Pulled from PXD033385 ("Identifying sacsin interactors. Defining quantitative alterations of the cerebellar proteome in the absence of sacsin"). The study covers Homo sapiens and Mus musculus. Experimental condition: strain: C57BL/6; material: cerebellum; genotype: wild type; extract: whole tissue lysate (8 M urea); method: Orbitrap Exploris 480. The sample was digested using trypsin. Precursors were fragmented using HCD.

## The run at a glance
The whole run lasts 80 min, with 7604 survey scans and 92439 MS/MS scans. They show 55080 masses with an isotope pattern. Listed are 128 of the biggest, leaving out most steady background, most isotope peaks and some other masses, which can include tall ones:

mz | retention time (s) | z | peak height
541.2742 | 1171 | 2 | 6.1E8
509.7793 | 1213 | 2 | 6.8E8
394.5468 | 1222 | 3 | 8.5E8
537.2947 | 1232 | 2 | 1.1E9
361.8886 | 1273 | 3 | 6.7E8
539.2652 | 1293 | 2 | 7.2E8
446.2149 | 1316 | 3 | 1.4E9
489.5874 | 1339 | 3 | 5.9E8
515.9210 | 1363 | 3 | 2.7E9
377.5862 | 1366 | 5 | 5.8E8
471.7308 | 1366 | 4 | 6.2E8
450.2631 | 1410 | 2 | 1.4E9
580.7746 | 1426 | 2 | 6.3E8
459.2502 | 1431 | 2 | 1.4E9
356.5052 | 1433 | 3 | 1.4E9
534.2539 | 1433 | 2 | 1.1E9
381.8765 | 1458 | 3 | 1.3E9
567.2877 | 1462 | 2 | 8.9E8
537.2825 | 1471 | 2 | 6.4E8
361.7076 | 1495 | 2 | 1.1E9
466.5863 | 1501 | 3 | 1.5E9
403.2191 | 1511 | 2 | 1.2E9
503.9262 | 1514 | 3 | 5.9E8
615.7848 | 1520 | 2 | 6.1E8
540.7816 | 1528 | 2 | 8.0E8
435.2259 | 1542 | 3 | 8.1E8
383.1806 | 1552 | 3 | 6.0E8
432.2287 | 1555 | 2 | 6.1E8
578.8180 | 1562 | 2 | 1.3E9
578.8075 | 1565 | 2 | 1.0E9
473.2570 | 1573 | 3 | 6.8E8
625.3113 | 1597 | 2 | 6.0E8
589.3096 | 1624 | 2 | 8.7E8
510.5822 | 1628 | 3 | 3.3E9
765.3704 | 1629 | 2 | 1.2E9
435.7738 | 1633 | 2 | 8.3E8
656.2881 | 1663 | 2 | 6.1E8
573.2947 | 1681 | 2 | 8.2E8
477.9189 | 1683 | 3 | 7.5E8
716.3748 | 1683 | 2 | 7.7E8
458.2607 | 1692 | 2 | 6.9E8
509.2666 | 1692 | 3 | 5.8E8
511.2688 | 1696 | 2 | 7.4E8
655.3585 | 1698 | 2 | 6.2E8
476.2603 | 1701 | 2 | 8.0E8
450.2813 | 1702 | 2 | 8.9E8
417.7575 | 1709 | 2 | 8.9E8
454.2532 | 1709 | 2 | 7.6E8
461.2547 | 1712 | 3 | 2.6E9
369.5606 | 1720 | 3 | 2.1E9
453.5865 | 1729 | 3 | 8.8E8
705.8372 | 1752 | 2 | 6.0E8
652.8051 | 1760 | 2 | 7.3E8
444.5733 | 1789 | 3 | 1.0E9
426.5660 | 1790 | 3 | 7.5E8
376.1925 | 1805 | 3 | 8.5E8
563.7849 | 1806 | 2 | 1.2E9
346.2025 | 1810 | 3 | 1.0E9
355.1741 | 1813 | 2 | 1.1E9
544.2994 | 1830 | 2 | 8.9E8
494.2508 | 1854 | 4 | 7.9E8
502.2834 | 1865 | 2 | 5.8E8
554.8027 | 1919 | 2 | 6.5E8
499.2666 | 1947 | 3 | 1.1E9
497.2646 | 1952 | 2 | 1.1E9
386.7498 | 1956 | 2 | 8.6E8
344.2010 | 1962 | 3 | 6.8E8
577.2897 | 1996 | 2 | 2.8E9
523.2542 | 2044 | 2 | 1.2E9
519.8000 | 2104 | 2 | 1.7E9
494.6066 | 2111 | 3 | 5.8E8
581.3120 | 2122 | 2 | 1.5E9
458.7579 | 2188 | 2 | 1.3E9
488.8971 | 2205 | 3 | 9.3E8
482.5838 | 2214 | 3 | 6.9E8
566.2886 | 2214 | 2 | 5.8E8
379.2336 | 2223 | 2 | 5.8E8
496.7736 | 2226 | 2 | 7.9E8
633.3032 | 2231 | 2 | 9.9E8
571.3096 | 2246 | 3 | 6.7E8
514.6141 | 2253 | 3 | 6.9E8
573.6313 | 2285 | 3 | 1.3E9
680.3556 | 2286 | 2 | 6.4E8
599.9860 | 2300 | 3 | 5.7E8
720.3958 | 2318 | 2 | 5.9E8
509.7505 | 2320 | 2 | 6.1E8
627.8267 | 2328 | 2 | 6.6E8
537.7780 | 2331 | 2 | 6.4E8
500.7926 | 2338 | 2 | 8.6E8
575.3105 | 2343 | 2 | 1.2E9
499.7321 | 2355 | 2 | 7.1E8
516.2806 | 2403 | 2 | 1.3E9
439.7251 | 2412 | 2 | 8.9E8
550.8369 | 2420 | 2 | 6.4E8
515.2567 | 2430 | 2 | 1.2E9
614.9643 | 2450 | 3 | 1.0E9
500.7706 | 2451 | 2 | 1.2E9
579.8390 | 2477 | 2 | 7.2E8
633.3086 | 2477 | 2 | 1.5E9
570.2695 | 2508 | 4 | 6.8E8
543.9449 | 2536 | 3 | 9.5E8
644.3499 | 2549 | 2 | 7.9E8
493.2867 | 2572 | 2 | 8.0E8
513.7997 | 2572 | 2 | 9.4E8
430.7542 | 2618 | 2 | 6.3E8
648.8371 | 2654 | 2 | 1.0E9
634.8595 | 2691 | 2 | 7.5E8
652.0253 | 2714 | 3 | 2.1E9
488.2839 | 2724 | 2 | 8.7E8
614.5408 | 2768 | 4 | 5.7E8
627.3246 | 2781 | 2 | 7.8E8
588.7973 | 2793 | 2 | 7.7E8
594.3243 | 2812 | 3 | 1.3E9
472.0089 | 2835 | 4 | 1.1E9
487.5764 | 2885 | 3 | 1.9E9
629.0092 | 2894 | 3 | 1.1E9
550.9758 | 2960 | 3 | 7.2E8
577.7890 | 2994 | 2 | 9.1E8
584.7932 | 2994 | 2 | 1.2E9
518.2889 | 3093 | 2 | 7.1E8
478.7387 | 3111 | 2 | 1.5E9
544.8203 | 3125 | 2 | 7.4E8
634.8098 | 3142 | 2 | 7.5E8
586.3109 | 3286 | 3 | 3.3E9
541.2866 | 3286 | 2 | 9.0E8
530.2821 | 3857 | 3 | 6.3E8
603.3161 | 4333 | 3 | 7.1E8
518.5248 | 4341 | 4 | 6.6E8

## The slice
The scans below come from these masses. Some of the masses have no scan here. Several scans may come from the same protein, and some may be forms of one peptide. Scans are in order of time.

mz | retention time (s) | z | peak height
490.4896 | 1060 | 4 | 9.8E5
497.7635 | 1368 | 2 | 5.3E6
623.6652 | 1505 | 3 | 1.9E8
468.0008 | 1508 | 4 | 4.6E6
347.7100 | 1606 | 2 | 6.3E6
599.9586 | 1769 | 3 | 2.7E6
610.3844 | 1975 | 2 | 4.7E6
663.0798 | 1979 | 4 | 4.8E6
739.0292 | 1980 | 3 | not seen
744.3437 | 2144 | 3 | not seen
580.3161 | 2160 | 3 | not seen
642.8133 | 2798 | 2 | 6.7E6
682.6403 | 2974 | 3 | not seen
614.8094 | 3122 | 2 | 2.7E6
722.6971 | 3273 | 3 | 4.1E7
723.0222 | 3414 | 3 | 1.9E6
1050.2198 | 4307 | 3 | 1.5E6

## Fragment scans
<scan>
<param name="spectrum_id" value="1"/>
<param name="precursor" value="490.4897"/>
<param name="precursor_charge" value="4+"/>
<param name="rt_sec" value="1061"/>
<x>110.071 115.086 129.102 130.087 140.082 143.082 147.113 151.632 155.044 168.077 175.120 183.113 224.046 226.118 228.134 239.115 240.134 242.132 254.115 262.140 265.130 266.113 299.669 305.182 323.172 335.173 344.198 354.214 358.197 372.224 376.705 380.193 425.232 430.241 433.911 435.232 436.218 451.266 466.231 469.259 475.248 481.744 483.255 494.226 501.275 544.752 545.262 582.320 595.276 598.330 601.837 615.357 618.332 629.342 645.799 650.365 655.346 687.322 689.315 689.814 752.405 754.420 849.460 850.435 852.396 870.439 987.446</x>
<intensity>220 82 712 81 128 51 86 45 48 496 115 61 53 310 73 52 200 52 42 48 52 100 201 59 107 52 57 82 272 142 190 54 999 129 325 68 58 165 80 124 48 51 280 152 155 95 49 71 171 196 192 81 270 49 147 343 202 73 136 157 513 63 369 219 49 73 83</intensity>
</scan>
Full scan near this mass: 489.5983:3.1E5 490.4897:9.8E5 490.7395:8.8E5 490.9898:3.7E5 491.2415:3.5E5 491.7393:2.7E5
Proposed peptides:
1. KEPQVSTTTHYNHMGTK	99%
From: Receptor-type tyrosine-protein phosphatase zeta (Ptprz1, B9EKR1)
Peak identities: immonium H at 110.071; y1-H2O+ at 129.102; y1-NH3+ at 130.087; y1+ at 147.113; b2-H2O+ at 240.134; b4++ at 242.132; y3+ at 305.182; b7-H2O++ at 376.705; y4+ at 436.218; b4-NH3+ at 466.231; b4+ at 483.255; y8++ at 494.226; y9++ at 544.752; b5+ at 582.320; y10++ at 595.276; y11++ at 645.799; y6+ at 687.322; y12++ at 689.315; y12++ iso1 at 689.814; y8+ at 987.446

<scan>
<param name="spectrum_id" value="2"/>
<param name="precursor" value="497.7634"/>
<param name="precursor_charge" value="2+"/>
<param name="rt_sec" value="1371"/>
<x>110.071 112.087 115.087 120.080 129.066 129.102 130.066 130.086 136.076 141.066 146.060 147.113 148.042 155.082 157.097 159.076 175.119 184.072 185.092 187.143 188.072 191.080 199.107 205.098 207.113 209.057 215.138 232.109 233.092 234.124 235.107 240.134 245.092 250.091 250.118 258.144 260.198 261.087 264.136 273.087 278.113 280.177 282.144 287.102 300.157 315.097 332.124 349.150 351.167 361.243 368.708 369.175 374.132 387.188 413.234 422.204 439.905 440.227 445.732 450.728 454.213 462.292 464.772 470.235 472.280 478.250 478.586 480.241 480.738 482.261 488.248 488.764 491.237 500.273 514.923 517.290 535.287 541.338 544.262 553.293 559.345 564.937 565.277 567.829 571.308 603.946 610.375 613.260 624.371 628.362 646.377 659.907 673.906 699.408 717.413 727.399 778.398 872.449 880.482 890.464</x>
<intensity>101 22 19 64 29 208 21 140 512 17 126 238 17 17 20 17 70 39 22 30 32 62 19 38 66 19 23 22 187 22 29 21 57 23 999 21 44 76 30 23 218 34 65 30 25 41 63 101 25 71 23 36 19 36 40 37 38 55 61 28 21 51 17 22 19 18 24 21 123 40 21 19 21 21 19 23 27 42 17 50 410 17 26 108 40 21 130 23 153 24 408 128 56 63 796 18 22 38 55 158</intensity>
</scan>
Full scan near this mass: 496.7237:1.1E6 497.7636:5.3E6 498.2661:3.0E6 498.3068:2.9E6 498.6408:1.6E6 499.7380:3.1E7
Proposed peptides:
1. NYASPTTLK	99%
From: Protocadherin Fat 2 (Fat2, Q5F226)
Peak identities: y1-H2O+ at 129.102; y1-NH3+ at 130.086; immonium Y at 136.076; AS-H2O internal at 141.066; y1+ at 147.113; SP-CO internal at 157.097; AS internal at 159.076; SP internal at 185.092; TL-CO internal at 187.143; PT internal at 199.107; YA-CO internal at 207.113; TL internal at 215.138; YA internal at 235.107; a2+ at 250.118; y2+ at 260.198; b2-NH3+ at 261.087; b2+ at 278.113; y5++ at 280.177; PTT-H2O internal at 282.144; PTT internal at 300.157; b3-NH3+ at 332.124; b3+ at 349.150; y3+ at 361.243; SPTT internal at 387.188; y4+ at 462.292; y5-H2O+ at 541.338; y5+ at 559.345; y6-H2O+ at 628.362; y6+ at 646.377; y7-H2O+ at 699.408; y7+ at 717.413; y8+ at 880.482

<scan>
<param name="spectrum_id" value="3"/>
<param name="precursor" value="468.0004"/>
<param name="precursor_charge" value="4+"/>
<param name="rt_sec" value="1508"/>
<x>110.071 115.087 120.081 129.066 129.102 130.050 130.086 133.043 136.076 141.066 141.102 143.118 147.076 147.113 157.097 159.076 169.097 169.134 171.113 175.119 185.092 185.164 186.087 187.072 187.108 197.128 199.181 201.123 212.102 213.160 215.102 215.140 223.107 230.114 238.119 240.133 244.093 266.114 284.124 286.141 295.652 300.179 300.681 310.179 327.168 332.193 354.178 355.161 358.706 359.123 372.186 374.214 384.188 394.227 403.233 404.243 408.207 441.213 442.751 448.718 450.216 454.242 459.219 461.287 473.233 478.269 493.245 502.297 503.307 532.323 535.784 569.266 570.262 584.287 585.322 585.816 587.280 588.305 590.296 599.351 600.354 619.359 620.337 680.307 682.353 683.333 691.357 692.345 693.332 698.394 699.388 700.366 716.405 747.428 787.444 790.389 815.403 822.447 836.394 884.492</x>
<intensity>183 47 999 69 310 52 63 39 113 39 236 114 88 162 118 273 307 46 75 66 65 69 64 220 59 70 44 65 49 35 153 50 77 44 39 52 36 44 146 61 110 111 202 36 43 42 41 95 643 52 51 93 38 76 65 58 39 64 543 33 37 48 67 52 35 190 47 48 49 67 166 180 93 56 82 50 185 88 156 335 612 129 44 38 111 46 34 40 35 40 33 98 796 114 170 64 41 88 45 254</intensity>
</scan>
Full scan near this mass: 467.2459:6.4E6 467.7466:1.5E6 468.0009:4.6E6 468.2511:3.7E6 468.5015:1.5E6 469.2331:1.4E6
Proposed peptides:
1. QTAASAGLVDAPAPSAASRK	99%
From: Synapsin-2 (Syn2, Q64332)
Peak identities: y1-H2O+ at 129.102; y1-NH3+ at 130.086; y1+ at 147.113; b2-H2O+ at 212.102; b2+ at 230.114; APA internal at 240.133; b3-NH3+ at 284.124; VDA internal at 286.141; y6++ at 310.179; APSA internal at 327.168; b4-H2O+ at 354.178; b4-NH3+ at 355.161; y7++ at 358.706; b4+ at 372.186; y8++ at 394.227; b5-H2O+ at 441.213; y9++ at 442.751; b5+ at 459.219; y4+ at 461.287; y10++ at 478.269; y5+ at 532.323; y11++ at 535.784; b7-H2O+ at 569.266; b7-NH3+ at 570.262; y12++ at 585.322; b7+ at 587.280; y6+ at 619.359; b8-H2O+ at 682.353; b8-NH3+ at 683.333; y7-H2O+ at 698.394; y7-NH3+ at 699.388; b8+ at 700.366; y7+ at 716.405; y8+ at 787.444; y9+ at 884.492
Likely co-fragmented peptide: DAFPVAGQK, 2+, precursor 466.75. Ions: b2+ at 187.072; y3+ at 332.193; y4+ at 403.233; y5+ at 502.297; y6+ at 599.351

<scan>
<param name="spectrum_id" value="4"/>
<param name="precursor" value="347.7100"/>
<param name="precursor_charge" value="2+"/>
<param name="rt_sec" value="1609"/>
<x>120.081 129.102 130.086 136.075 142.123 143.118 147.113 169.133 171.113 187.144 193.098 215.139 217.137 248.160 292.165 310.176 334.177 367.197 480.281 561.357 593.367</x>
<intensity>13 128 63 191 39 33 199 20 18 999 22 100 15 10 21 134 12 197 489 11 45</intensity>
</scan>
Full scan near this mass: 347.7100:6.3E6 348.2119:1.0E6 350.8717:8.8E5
Proposed peptides:
1. TLPPAPV	45%
2. TIPPAPV	45%
The sequence fits with Ile and with Leu.
From: Nuclear pore complex protein Nup214 (Nup214, Q80U93) (or a close relative)
Peak identities (best match): a2+ at 187.144; b2+ at 215.139; b5+ at 480.281; y6+ at 593.367

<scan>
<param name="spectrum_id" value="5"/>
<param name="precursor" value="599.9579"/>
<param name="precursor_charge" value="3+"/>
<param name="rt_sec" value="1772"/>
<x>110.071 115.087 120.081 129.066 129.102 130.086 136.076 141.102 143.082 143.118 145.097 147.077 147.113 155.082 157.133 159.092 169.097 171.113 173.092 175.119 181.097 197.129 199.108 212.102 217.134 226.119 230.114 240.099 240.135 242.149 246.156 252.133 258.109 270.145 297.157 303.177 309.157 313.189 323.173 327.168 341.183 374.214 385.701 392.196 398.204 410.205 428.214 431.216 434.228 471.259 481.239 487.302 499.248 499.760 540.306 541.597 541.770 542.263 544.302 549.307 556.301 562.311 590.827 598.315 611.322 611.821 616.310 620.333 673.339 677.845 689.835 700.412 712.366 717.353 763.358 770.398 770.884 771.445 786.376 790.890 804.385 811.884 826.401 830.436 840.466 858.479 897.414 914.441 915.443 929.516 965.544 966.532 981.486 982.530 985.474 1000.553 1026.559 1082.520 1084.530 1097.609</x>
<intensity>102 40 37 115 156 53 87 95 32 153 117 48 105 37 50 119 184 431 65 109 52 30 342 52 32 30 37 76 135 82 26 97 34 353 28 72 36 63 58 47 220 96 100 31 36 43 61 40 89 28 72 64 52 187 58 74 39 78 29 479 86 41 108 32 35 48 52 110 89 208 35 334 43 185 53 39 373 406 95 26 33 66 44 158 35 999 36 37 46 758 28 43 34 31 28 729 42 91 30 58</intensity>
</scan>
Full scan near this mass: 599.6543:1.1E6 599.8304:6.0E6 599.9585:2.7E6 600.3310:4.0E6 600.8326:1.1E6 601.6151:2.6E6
Proposed peptides:
1. EQWDQLPRDQQQAR	90%
From: Ubiquitin conjugation factor E4 B (Ube4b, Q9ES00)
Peak identities: immonium W at 159.092; y1+ at 175.119; a2+ at 230.114; b2-H2O+ at 240.099; y2+ at 246.156; b2+ at 258.109; y3+ at 374.214; y8++ at 499.760; y9++ at 556.301; y10-H2O++ at 611.322; y10-NH3++ at 611.821; y10++ at 620.333; y11++ at 677.845; y12++ at 770.884; y13-NH3++ at 826.401; b7+ at 897.414; y8-NH3+ at 981.486
Likely co-fragmented peptide: TPAASAVNLAGAR, 2+, precursor 599.83. Ions: b2+ at 199.108; b3+ at 270.145; y3+ at 303.177; b4+ at 341.183; b5+ at 428.214; y5+ at 487.302; b6+ at 499.248; y7+ at 700.412; b8+ at 712.366; y8+ at 771.445; y9+ at 858.479; y10+ at 929.516; y11+ at 1000.553; y12+ at 1097.609

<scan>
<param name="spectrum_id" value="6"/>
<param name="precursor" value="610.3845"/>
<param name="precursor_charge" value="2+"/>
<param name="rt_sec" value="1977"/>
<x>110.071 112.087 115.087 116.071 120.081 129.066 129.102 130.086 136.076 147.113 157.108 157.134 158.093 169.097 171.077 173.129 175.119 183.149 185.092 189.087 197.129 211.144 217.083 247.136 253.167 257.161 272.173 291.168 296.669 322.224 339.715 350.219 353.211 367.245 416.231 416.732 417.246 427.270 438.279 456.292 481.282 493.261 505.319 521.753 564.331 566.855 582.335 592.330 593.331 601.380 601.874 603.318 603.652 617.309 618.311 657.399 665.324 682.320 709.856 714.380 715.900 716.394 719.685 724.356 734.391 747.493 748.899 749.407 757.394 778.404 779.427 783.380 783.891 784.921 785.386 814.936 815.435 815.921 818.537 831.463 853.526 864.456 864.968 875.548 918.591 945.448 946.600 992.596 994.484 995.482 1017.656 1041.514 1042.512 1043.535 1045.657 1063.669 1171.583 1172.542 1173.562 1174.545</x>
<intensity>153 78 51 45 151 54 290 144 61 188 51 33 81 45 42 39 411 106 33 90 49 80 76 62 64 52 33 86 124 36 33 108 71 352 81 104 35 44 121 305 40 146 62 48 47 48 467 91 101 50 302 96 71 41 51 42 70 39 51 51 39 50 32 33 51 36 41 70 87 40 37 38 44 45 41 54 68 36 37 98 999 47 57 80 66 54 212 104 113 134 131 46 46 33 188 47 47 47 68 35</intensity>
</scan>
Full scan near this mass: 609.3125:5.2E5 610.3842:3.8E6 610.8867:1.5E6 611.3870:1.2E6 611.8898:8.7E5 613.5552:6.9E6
Proposed peptides:
1. PLRPVALAGAVR	99%
From: Hyaluronan and proteoglycan link protein 4 (Hapln4, Q80WM4)
Peak identities: immonium R-NH3 at 112.087; y1-H2O+ at 157.108; y1-NH3+ at 158.093; y1+ at 175.119; a2+ at 183.149; b2+ at 211.144; y2-NH3+ at 257.161; b3-NH3+ at 350.219; b3+ at 367.245; y9++ at 427.270; b9++ at 438.279; y10++ at 505.319; p-H2O++ at 601.380; p-NH3++ at 601.874; y7+ at 657.399; b7+ at 747.493; b8+ at 818.537; y9+ at 853.526; b9+ at 875.548; a10+ at 918.591; b10+ at 946.600; y10-NH3+ at 992.596; a11+ at 1017.656; b11+ at 1045.657

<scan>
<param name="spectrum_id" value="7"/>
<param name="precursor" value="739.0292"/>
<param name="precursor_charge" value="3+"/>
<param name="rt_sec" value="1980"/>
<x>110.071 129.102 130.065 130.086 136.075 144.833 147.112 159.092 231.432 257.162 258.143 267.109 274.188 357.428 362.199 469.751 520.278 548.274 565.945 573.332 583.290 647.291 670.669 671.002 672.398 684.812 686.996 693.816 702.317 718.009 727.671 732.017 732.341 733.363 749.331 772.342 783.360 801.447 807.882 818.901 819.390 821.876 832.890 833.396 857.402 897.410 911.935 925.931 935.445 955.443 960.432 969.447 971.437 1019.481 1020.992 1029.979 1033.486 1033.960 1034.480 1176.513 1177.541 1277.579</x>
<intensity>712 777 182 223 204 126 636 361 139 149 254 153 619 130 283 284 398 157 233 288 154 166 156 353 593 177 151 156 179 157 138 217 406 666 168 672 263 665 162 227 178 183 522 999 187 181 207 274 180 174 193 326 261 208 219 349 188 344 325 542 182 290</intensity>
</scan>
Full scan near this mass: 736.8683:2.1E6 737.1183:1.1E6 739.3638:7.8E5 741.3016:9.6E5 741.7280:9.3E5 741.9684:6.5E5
Proposed peptides:
1. GVTFDREQQDTHEVAVEVR	99%
From: Protocadherin Fat 2 (Fat2, Q5F226)
Peak identities: immonium H at 110.071; a2+ at 129.102; y2-NH3+ at 257.162; b3+ at 258.143; HE internal at 267.109; y2+ at 274.188; y8++ at 469.751; y9++ at 520.278; y5+ at 573.332; y6+ at 672.398; y17+++ at 686.996; p-NH3+++ at 733.363; b13++ at 772.342; y7+ at 801.447; b14++ at 821.876; b15++ at 857.402; y15-NH3++ at 897.410; b17++ at 971.437; b18++ at 1020.992; y17++ at 1029.979; b10+ at 1176.513; b11+ at 1277.579

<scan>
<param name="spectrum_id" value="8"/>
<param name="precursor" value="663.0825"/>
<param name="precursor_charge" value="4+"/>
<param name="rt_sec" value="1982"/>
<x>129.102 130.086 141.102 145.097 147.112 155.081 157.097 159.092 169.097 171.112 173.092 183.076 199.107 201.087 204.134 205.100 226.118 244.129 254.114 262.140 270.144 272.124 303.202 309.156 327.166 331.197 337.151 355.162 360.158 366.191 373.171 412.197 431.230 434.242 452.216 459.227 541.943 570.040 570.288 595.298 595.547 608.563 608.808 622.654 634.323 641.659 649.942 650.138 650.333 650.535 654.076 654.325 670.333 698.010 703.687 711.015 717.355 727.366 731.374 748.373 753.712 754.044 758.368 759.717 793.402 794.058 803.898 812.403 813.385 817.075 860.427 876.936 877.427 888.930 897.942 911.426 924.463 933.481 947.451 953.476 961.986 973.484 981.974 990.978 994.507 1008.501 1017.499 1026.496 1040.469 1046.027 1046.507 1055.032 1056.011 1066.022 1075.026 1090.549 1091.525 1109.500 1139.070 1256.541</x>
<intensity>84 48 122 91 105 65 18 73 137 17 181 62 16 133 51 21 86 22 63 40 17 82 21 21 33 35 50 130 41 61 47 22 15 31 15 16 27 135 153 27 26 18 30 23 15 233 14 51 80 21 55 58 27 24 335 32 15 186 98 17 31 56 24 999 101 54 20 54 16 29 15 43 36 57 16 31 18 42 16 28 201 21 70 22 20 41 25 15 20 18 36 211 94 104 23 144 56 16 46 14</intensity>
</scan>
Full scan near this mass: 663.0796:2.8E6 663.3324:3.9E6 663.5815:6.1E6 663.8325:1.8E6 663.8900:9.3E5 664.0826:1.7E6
Proposed peptides:
1. EAATPAWGLEQRPGAAERPEAGAADK	99%
From: Protein CUSTOS (Custos, Q3UY34)
Peak identities: y1-H2O+ at 129.102; y1-NH3+ at 130.086; PA-CO internal at 141.102; y1+ at 147.112; PG internal at 155.081; immonium W at 159.092; PA internal at 169.097; GL internal at 171.112; a2+ at 173.092; b2-H2O+ at 183.076; TP internal at 199.107; b2+ at 201.087; PGA internal at 226.118; a3+ at 244.129; b3-H2O+ at 254.114; y2+ at 262.140; ATP internal at 270.144; b3+ at 272.124; b4-H2O+ at 355.162; b4+ at 373.171; PAWG internal at 412.197; b5-H2O+ at 452.216; y16+++ at 541.943; y23++++ at 595.298; y23++++ iso1 at 595.547; y18+++ at 622.654; y19+++ at 641.659; PAWGLE internal at 654.325; y14++ at 670.333; y20+++ at 703.687; y21+++ at 727.366; y15++ at 748.373; y8+ at 758.368; y22+++ at 759.717; y23+++ at 793.402; b16++ at 803.898; y16++ at 812.403; y24+++ at 817.075; y17++ at 876.936; y18-H2O++ at 924.463; y18++ at 933.481; y19-NH3++ at 953.476; y19++ at 961.986; b10+ at 1026.496; y20-H2O++ at 1046.027; y20-NH3++ at 1046.507; y20++ at 1055.032; y21++ at 1090.549; y22++ at 1139.070

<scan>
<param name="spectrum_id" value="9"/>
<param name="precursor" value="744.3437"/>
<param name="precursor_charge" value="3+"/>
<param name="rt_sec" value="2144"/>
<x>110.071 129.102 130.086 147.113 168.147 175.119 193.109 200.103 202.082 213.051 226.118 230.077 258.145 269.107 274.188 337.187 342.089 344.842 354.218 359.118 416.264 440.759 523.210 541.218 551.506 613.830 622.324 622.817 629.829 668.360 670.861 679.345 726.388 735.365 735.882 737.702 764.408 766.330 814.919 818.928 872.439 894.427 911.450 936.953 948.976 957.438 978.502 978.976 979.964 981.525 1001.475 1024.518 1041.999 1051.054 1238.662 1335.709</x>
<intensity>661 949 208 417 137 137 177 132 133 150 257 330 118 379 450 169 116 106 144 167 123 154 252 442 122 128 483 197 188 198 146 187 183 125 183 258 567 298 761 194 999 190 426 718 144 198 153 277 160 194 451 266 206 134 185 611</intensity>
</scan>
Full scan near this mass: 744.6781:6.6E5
Proposed peptides:
1. DNEEDTGLNPGRDSVTN[+0.9840]QIR	90%
From: Receptor-type tyrosine-protein phosphatase zeta (Ptprz1, B9EKR1)
Peak identities: y1+ at 175.119; a2+ at 202.082; b2-NH3+ at 213.051; b2+ at 230.077; b3-NH3+ at 342.089; b3+ at 359.118; y3+ at 416.264; y11++ at 622.324; y12++ at 679.345; y13++ at 735.882; y14++ at 764.408; y15++ at 814.919; y16++ at 872.439; y17++ at 936.953; y18++ at 1001.475

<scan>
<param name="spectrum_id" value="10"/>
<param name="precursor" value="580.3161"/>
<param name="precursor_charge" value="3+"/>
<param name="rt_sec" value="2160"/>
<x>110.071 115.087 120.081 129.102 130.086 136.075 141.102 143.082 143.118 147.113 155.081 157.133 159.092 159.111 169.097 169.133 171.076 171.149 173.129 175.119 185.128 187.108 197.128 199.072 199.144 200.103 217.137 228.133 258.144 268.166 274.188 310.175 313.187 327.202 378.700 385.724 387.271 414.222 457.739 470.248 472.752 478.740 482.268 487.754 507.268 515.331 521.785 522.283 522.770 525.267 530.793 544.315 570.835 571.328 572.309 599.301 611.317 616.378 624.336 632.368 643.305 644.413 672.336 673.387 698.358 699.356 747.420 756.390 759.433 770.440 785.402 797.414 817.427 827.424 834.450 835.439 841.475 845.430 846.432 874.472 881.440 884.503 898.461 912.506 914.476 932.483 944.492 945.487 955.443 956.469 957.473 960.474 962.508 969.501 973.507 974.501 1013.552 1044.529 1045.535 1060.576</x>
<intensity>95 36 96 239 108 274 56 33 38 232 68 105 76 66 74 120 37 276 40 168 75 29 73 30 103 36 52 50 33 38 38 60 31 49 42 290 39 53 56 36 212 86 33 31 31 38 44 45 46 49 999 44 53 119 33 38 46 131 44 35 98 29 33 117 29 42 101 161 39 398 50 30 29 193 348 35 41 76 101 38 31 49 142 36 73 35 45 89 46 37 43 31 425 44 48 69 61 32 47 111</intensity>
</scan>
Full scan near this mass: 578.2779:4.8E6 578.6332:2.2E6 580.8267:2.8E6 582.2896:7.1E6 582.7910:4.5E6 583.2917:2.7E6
Proposed peptides:
1. KVDNADLAAAPGLEQVK	99%
From: Protein CUSTOS (Custos, Q3UY34)
Peak identities: y1-H2O+ at 129.102; y1-NH3+ at 130.086; y1+ at 147.113; PGL internal at 268.166; LAAA internal at 327.202; b7++ at 378.700; y7++ at 385.724; b8++ at 414.222; b11-NH3++ at 525.267; PGLEQV internal at 624.336; b6+ at 643.305; y6+ at 673.387; b7+ at 756.390; y7+ at 770.440; y16-NH3++ at 797.414; b8+ at 827.424; y8+ at 841.475; b9-NH3+ at 881.440; b9+ at 898.461; y9+ at 912.506; b10+ at 969.501
Likely co-fragmented peptide: VPGFDRVLEK, 2+, precursor 580.33. Ions: b2+ at 197.128; y5+ at 644.413; y6+ at 759.433; b8+ at 884.503; y9+ at 1060.576

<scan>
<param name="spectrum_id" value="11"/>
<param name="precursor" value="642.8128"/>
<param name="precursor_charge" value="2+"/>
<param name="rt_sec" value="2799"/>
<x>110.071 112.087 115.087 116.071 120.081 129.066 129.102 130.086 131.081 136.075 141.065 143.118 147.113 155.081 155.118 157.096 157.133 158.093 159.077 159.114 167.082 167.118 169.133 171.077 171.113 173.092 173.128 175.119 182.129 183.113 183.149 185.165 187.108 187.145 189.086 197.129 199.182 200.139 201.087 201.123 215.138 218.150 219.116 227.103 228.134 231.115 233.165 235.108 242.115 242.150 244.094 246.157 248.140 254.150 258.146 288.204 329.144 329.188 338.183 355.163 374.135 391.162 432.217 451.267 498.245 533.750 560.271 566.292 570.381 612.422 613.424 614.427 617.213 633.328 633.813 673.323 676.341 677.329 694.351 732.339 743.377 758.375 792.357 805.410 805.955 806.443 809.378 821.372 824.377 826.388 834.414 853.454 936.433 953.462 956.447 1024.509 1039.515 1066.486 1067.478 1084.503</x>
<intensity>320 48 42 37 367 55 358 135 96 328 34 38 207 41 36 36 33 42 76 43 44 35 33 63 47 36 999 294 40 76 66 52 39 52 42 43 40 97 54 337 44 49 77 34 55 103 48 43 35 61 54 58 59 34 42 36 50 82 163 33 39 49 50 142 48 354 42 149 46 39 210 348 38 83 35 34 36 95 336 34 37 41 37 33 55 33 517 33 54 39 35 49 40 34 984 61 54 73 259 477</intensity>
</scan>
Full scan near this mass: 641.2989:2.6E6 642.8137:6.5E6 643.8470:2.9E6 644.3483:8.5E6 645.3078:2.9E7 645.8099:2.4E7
Proposed peptides:
1. SLQFDQDIYR	99%
From: Protocadherin Fat 2 (Fat2, Q5F226)
Peak identities: immonium R-NH3 at 112.087; immonium F at 120.081; immonium Y at 136.075; y1-NH3+ at 158.093; a2+ at 173.128; y1+ at 175.119; b2-H2O+ at 183.113; b2+ at 201.123; LQ internal at 242.150; DQ internal at 244.094; y2+ at 338.183; QFD internal at 391.162; y3+ at 451.267; y8-H2O++ at 533.750; y4+ at 566.292; p-H2O++ at 633.813; y5-H2O+ at 676.341; y5-NH3+ at 677.329; y5+ at 694.351; y6-NH3+ at 792.357; y6+ at 809.378; y7+ at 956.447; y8-H2O+ at 1066.486; y8-NH3+ at 1067.478; y8+ at 1084.503

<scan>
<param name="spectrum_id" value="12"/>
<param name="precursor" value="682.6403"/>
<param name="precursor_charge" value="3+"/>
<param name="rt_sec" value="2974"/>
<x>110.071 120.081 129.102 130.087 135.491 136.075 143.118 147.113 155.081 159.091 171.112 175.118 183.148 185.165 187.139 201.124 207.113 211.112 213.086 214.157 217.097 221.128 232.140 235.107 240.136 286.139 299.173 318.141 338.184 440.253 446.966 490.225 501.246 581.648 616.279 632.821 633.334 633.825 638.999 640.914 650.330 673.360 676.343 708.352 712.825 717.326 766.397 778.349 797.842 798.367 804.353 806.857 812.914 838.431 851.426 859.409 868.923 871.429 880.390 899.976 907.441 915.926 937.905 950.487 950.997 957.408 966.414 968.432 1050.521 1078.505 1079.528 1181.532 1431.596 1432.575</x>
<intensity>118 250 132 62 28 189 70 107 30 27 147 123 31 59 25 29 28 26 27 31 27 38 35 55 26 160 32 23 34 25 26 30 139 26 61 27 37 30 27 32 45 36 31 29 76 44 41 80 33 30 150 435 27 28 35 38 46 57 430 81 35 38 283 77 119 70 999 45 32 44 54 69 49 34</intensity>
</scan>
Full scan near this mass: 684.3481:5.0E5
Proposed peptides:
1. IGDFGMSRDVYSTDYYR selected as M+1	99%
From: BDNF/NT-3 growth factors receptor (Ntrk2, P15209) (or a close relative)
Peak identities: immonium F at 120.081; immonium Y at 136.075; a2+ at 143.118; b2+ at 171.112; y1+ at 175.118; b3+ at 286.139; y2+ at 338.184; b5+ at 490.225; y3+ at 501.246; y4+ at 616.279; y11++ at 712.825; y5+ at 717.326; y12++ at 778.349; y13-H2O++ at 797.842; y6+ at 804.353; y13++ at 806.857; y14++ at 880.390; y15++ at 937.905; y16-H2O++ at 957.408; y16++ at 966.414; b10+ at 1078.505; y9+ at 1181.532

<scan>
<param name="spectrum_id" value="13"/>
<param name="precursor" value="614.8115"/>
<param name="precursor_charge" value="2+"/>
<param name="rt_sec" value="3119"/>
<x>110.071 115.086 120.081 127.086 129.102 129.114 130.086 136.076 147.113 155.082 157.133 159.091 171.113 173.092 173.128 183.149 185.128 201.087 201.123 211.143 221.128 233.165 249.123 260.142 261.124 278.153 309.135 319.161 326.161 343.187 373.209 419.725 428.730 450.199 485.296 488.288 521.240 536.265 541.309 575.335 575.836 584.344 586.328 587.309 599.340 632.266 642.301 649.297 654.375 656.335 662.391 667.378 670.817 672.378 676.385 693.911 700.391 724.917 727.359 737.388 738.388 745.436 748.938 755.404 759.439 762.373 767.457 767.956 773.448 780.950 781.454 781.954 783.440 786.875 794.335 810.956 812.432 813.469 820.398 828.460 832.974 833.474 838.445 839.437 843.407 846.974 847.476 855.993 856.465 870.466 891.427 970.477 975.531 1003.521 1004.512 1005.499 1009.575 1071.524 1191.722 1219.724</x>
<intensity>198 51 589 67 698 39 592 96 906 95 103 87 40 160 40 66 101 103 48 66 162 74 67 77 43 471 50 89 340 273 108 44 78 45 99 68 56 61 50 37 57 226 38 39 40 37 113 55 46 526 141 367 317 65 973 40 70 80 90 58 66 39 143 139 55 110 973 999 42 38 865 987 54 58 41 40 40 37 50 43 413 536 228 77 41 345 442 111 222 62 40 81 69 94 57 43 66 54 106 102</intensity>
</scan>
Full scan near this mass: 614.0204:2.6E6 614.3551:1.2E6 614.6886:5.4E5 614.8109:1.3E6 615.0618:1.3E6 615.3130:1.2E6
Proposed peptides:
1. HSLALGSATEDK	40%
From: Nucleoporin NUP188 (NUP188, Q5SRE5, Homo sapiens), if the peptide is right
Peak identities: immonium H at 110.071; y1-H2O+ at 129.102; y1-NH3+ at 130.086; y1+ at 147.113; b9++ at 419.725; b8+ at 737.388; y8+ at 820.398; b9+ at 838.445; y9+ at 891.427; y10+ at 1004.512

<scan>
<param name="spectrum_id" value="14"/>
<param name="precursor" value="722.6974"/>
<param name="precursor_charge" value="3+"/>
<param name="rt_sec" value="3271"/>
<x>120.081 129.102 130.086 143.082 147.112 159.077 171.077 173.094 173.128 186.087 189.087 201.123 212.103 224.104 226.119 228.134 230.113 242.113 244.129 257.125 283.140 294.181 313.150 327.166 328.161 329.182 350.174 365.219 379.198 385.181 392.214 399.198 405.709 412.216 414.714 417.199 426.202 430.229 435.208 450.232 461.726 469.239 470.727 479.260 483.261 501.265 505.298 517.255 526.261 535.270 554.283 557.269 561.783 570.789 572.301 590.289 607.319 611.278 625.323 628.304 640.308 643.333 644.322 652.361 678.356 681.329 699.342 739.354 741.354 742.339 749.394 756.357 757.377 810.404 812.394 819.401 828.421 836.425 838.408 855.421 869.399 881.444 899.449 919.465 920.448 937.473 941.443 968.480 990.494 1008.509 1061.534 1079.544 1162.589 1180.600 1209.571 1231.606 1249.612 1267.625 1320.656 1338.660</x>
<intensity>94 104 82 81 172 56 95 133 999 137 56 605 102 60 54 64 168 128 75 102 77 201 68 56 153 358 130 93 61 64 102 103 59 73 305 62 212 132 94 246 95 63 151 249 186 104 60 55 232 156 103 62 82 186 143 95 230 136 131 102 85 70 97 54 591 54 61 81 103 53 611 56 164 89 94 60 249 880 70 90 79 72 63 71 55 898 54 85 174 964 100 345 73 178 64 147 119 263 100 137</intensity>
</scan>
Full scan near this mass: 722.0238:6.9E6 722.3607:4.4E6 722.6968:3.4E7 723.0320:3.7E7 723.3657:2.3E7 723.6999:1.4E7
Proposed peptides:
1. TVQTAAANAASTAATSAAQNAFK	99%
From: Secretory carrier-associated membrane protein 1 (Scamp1, Q8K021)
Peak identities: immonium F at 120.081; y1-H2O+ at 129.102; y1-NH3+ at 130.086; AA internal at 143.082; y1+ at 147.112; AS internal at 159.077; ST-H2O internal at 171.077; TA internal at 173.094; a2+ at 173.128; AN internal at 186.087; ST internal at 189.087; b2+ at 201.123; QT-H2O internal at 212.103; TAA-H2O internal at 226.119; VQ internal at 228.134; QT internal at 230.113; TAA internal at 244.129; AAN internal at 257.125; y2+ at 294.181; AAAN internal at 328.161; b3+ at 329.182; y3+ at 365.219; AAQN internal at 385.181; b4-H2O+ at 412.216; b4+ at 430.229; y9++ at 469.239; y4+ at 479.260; b5-H2O+ at 483.261; b5+ at 501.265; b6+ at 572.301; y5-NH3+ at 590.289; y5+ at 607.319; b7-H2O+ at 625.323; b7+ at 643.333; y6+ at 678.356; y7+ at 749.394; b8+ at 757.377; b9-H2O+ at 810.404; y8-NH3+ at 819.401; b9+ at 828.421; y8+ at 836.425; b10-H2O+ at 881.444; b10+ at 899.449; y9-NH3+ at 920.448; y9+ at 937.473; b11-H2O+ at 968.480; y10-H2O+ at 990.494; y10+ at 1008.509; y11-H2O+ at 1061.534; y11+ at 1079.544; y12-H2O+ at 1162.589; y12+ at 1180.600; y13-H2O+ at 1249.612; y13+ at 1267.625; y14-H2O+ at 1320.656; y14+ at 1338.660
Likely co-fragmented peptide: LGEDNINVVEGNEQFISASK, 3+, precursor 721.69. Ions: y4+ at 392.214; y5+ at 505.298; y6+ at 652.361; b8+ at 855.421; y11+ at 1209.571

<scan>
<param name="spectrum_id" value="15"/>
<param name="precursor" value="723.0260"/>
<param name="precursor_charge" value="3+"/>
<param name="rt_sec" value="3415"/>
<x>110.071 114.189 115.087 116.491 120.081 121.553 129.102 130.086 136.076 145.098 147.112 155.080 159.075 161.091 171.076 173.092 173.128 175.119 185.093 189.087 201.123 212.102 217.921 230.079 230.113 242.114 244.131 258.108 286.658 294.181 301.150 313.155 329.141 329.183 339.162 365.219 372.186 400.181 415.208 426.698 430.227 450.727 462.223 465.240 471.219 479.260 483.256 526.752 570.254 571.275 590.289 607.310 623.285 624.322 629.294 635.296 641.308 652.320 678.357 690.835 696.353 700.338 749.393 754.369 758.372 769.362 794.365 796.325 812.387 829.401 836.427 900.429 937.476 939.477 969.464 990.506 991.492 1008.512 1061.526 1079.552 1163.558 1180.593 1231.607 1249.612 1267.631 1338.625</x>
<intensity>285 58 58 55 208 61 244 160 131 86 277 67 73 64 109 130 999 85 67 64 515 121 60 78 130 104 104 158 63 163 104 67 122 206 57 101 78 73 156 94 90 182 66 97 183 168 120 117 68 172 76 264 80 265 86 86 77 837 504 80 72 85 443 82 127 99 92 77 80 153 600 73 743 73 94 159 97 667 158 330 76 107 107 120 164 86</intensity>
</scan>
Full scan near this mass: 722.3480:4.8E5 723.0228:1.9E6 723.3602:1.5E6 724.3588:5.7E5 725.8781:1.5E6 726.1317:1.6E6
Compared with scan 14, this peptide measures about 0.99 Da heavier. The peaks in common include scan 14's y6+, y7+, y8+, y9+, y10+, y11+, y12+ and y13+. Moved by the same mass: scan 14's b8+ to 758.372, b9+ to 829.401, b10+ to 900.429.
Proposed peptides:
1. TVQTAAAN[+0.9840]AASTAATSAAQNAFK	90%
From: Secretory carrier-associated membrane protein 1 (Scamp1, Q8K021)
Peak identities: immonium F at 120.081; y1-H2O+ at 129.102; y1-NH3+ at 130.086; TA-CO internal at 145.098; y1+ at 147.112; TA-H2O internal at 155.080; AS internal at 159.075; ST-CO internal at 161.091; ST-H2O internal at 171.076; TA internal at 173.092; a2+ at 173.128; ST internal at 189.087; b2+ at 201.123; QT-H2O internal at 212.102; QT internal at 230.113; TAA internal at 244.131; AAN[+0.9840] internal at 258.108; y2+ at 294.181; QTA internal at 301.150; b3+ at 329.183; y3+ at 365.219; QTAA internal at 372.186; b4+ at 430.227; y4+ at 479.260; b5-H2O+ at 483.256; y5-NH3+ at 590.289; y5+ at 607.310; y6+ at 678.357; y15-H2O++ at 696.353; y7+ at 749.393; y16-NH3++ at 754.369; b8+ at 758.372; b9-NH3+ at 812.387; b9+ at 829.401; y8+ at 836.427; b10+ at 900.429; y9+ at 937.476; b11-H2O+ at 969.464; y10-H2O+ at 990.506; y10-NH3+ at 991.492; y10+ at 1008.512; y11-H2O+ at 1061.526; y11+ at 1079.552; y12-NH3+ at 1163.558; y12+ at 1180.593; y13-H2O+ at 1249.612; y13+ at 1267.631

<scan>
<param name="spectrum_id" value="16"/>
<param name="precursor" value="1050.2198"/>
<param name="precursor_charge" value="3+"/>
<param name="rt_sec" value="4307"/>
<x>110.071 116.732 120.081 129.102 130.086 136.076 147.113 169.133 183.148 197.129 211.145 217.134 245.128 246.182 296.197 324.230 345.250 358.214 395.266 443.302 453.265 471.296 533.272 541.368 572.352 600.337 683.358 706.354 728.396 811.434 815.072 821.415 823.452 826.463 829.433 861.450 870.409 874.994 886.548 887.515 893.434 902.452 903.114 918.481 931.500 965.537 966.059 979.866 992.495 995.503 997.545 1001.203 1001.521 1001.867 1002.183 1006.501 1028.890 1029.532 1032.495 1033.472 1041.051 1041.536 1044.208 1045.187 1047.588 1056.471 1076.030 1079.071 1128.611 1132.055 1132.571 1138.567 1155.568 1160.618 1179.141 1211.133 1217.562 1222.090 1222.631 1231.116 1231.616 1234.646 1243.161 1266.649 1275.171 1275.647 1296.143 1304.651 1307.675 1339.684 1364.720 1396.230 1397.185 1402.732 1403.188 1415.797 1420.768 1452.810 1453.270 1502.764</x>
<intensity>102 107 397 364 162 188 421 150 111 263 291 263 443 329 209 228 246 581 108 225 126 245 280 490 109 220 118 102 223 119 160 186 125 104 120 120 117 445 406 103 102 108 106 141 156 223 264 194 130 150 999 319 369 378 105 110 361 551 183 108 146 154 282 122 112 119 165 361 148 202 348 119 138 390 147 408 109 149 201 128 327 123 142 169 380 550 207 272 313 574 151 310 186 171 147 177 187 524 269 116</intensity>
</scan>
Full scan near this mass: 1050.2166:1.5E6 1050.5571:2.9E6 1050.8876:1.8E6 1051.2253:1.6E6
Proposed peptides:
1. FPLIEQTYYPNHREM[+15.9949]LTLPTFPVVVK	98%
From: Synapsin-2 (Syn2, Q64332)
Peak identities: immonium H at 110.071; immonium F at 120.081; y1-H2O+ at 129.102; y1-NH3+ at 130.086; immonium Y at 136.076; y1+ at 147.113; PV-CO internal at 169.133; PL-CO internal at 183.148; PV internal at 197.129; PL internal at 211.145; a2+ at 217.134; b2+ at 245.128; y2+ at 246.182; PVV internal at 296.197; PLI internal at 324.230; y3+ at 345.250; b3+ at 358.214; PVVV internal at 395.266; a4+ at 443.302; b4+ at 471.296; y5+ at 541.368; b5+ at 600.337; b6+ at 728.396; b7-H2O+ at 811.434; b13-H2O++ at 821.415; b7+ at 829.433; y8+ at 886.548; b8+ at 992.495; y17++ at 997.545; y25+++ at 1001.203; p-CH4SO+++ at 1028.890; p-H2O+++ at 1044.208; y18++ at 1079.071; y19-CH4SO++ at 1128.611; b18++ at 1132.055; b9+ at 1155.568; y19++ at 1160.618; y20-CH4SO++ at 1179.141; y20++ at 1211.133; b20-H2O++ at 1222.090; b20++ at 1231.116; b20++ iso1 at 1231.616; y21-CH4SO++ at 1243.161; y21-NH3++ at 1266.649; y21++ at 1275.171; b21-NH3++ at 1296.143; b21++ at 1304.651; y22++ at 1339.684; y23++ at 1396.230; b23++ at 1402.732

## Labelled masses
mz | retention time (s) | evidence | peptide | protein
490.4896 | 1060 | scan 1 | KEPQVSTTTHYNHMGTK | Ptprz1
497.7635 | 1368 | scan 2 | NYASPTTLK | Fat2
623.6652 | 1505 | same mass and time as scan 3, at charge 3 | QTAASAGLVDAPAPSAASRK | Syn2
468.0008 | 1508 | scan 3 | QTAASAGLVDAPAPSAASRK | Syn2
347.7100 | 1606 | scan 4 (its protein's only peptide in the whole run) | TLPPAPV (I or L uncertain) | Nup214 (or a close relative) (rests on one peptide)
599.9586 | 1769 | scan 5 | EQWDQLPRDQQQAR | Ube4b
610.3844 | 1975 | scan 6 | PLRPVALAGAVR | Hapln4
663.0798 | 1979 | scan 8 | EAATPAWGLEQRPGAAERPEAGAADK | Custos
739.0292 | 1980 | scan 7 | GVTFDREQQDTHEVAVEVR | Fat2
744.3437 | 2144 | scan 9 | DNEEDTGLNPGRDSVTN[+0.9840]QIR | Ptprz1
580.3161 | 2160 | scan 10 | KVDNADLAAAPGLEQVK | Custos
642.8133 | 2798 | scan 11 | SLQFDQDIYR | Fat2
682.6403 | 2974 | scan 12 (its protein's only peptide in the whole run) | IGDFGMSRDVYSTDYYR selected as M+1 | Ntrk2 (or a close relative) (rests on one peptide)
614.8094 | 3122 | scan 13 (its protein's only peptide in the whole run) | HSLALGSATEDK (only a guess) | NUP188, if the peptide is right (rests on one peptide)
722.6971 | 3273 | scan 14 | TVQTAAANAASTAATSAAQNAFK | Scamp1
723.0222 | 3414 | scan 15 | TVQTAAAN[+0.9840]AASTAATSAAQNAFK | Scamp1
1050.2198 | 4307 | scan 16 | FPLIEQTYYPNHREM[+15.9949]LTLPTFPVVVK | Syn2

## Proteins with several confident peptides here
- Scans 1 and 9: 2 peptides of Receptor-type tyrosine-protein phosphatase zeta (Ptprz1, B9EKR1). These scans cover residues 436-455 and 457-473 of its 2312 residues.
- Scans 2, 7 and 11: 3 peptides of Protocadherin Fat 2 (Fat2, Q5F226). These scans cover residues 647-655, 1965-1974 and 2025-2043 of its 4351 residues.
- Scans 3 and 16: 2 peptides of Synapsin-2 (Syn2, Q64332). These scans cover residues 94-113 and 245-270 of its 586 residues.
- Scans 8 and 10: 2 peptides of Protein CUSTOS (Custos, Q3UY34). These scans cover residues 29-54 and 197-213 of its 256 residues.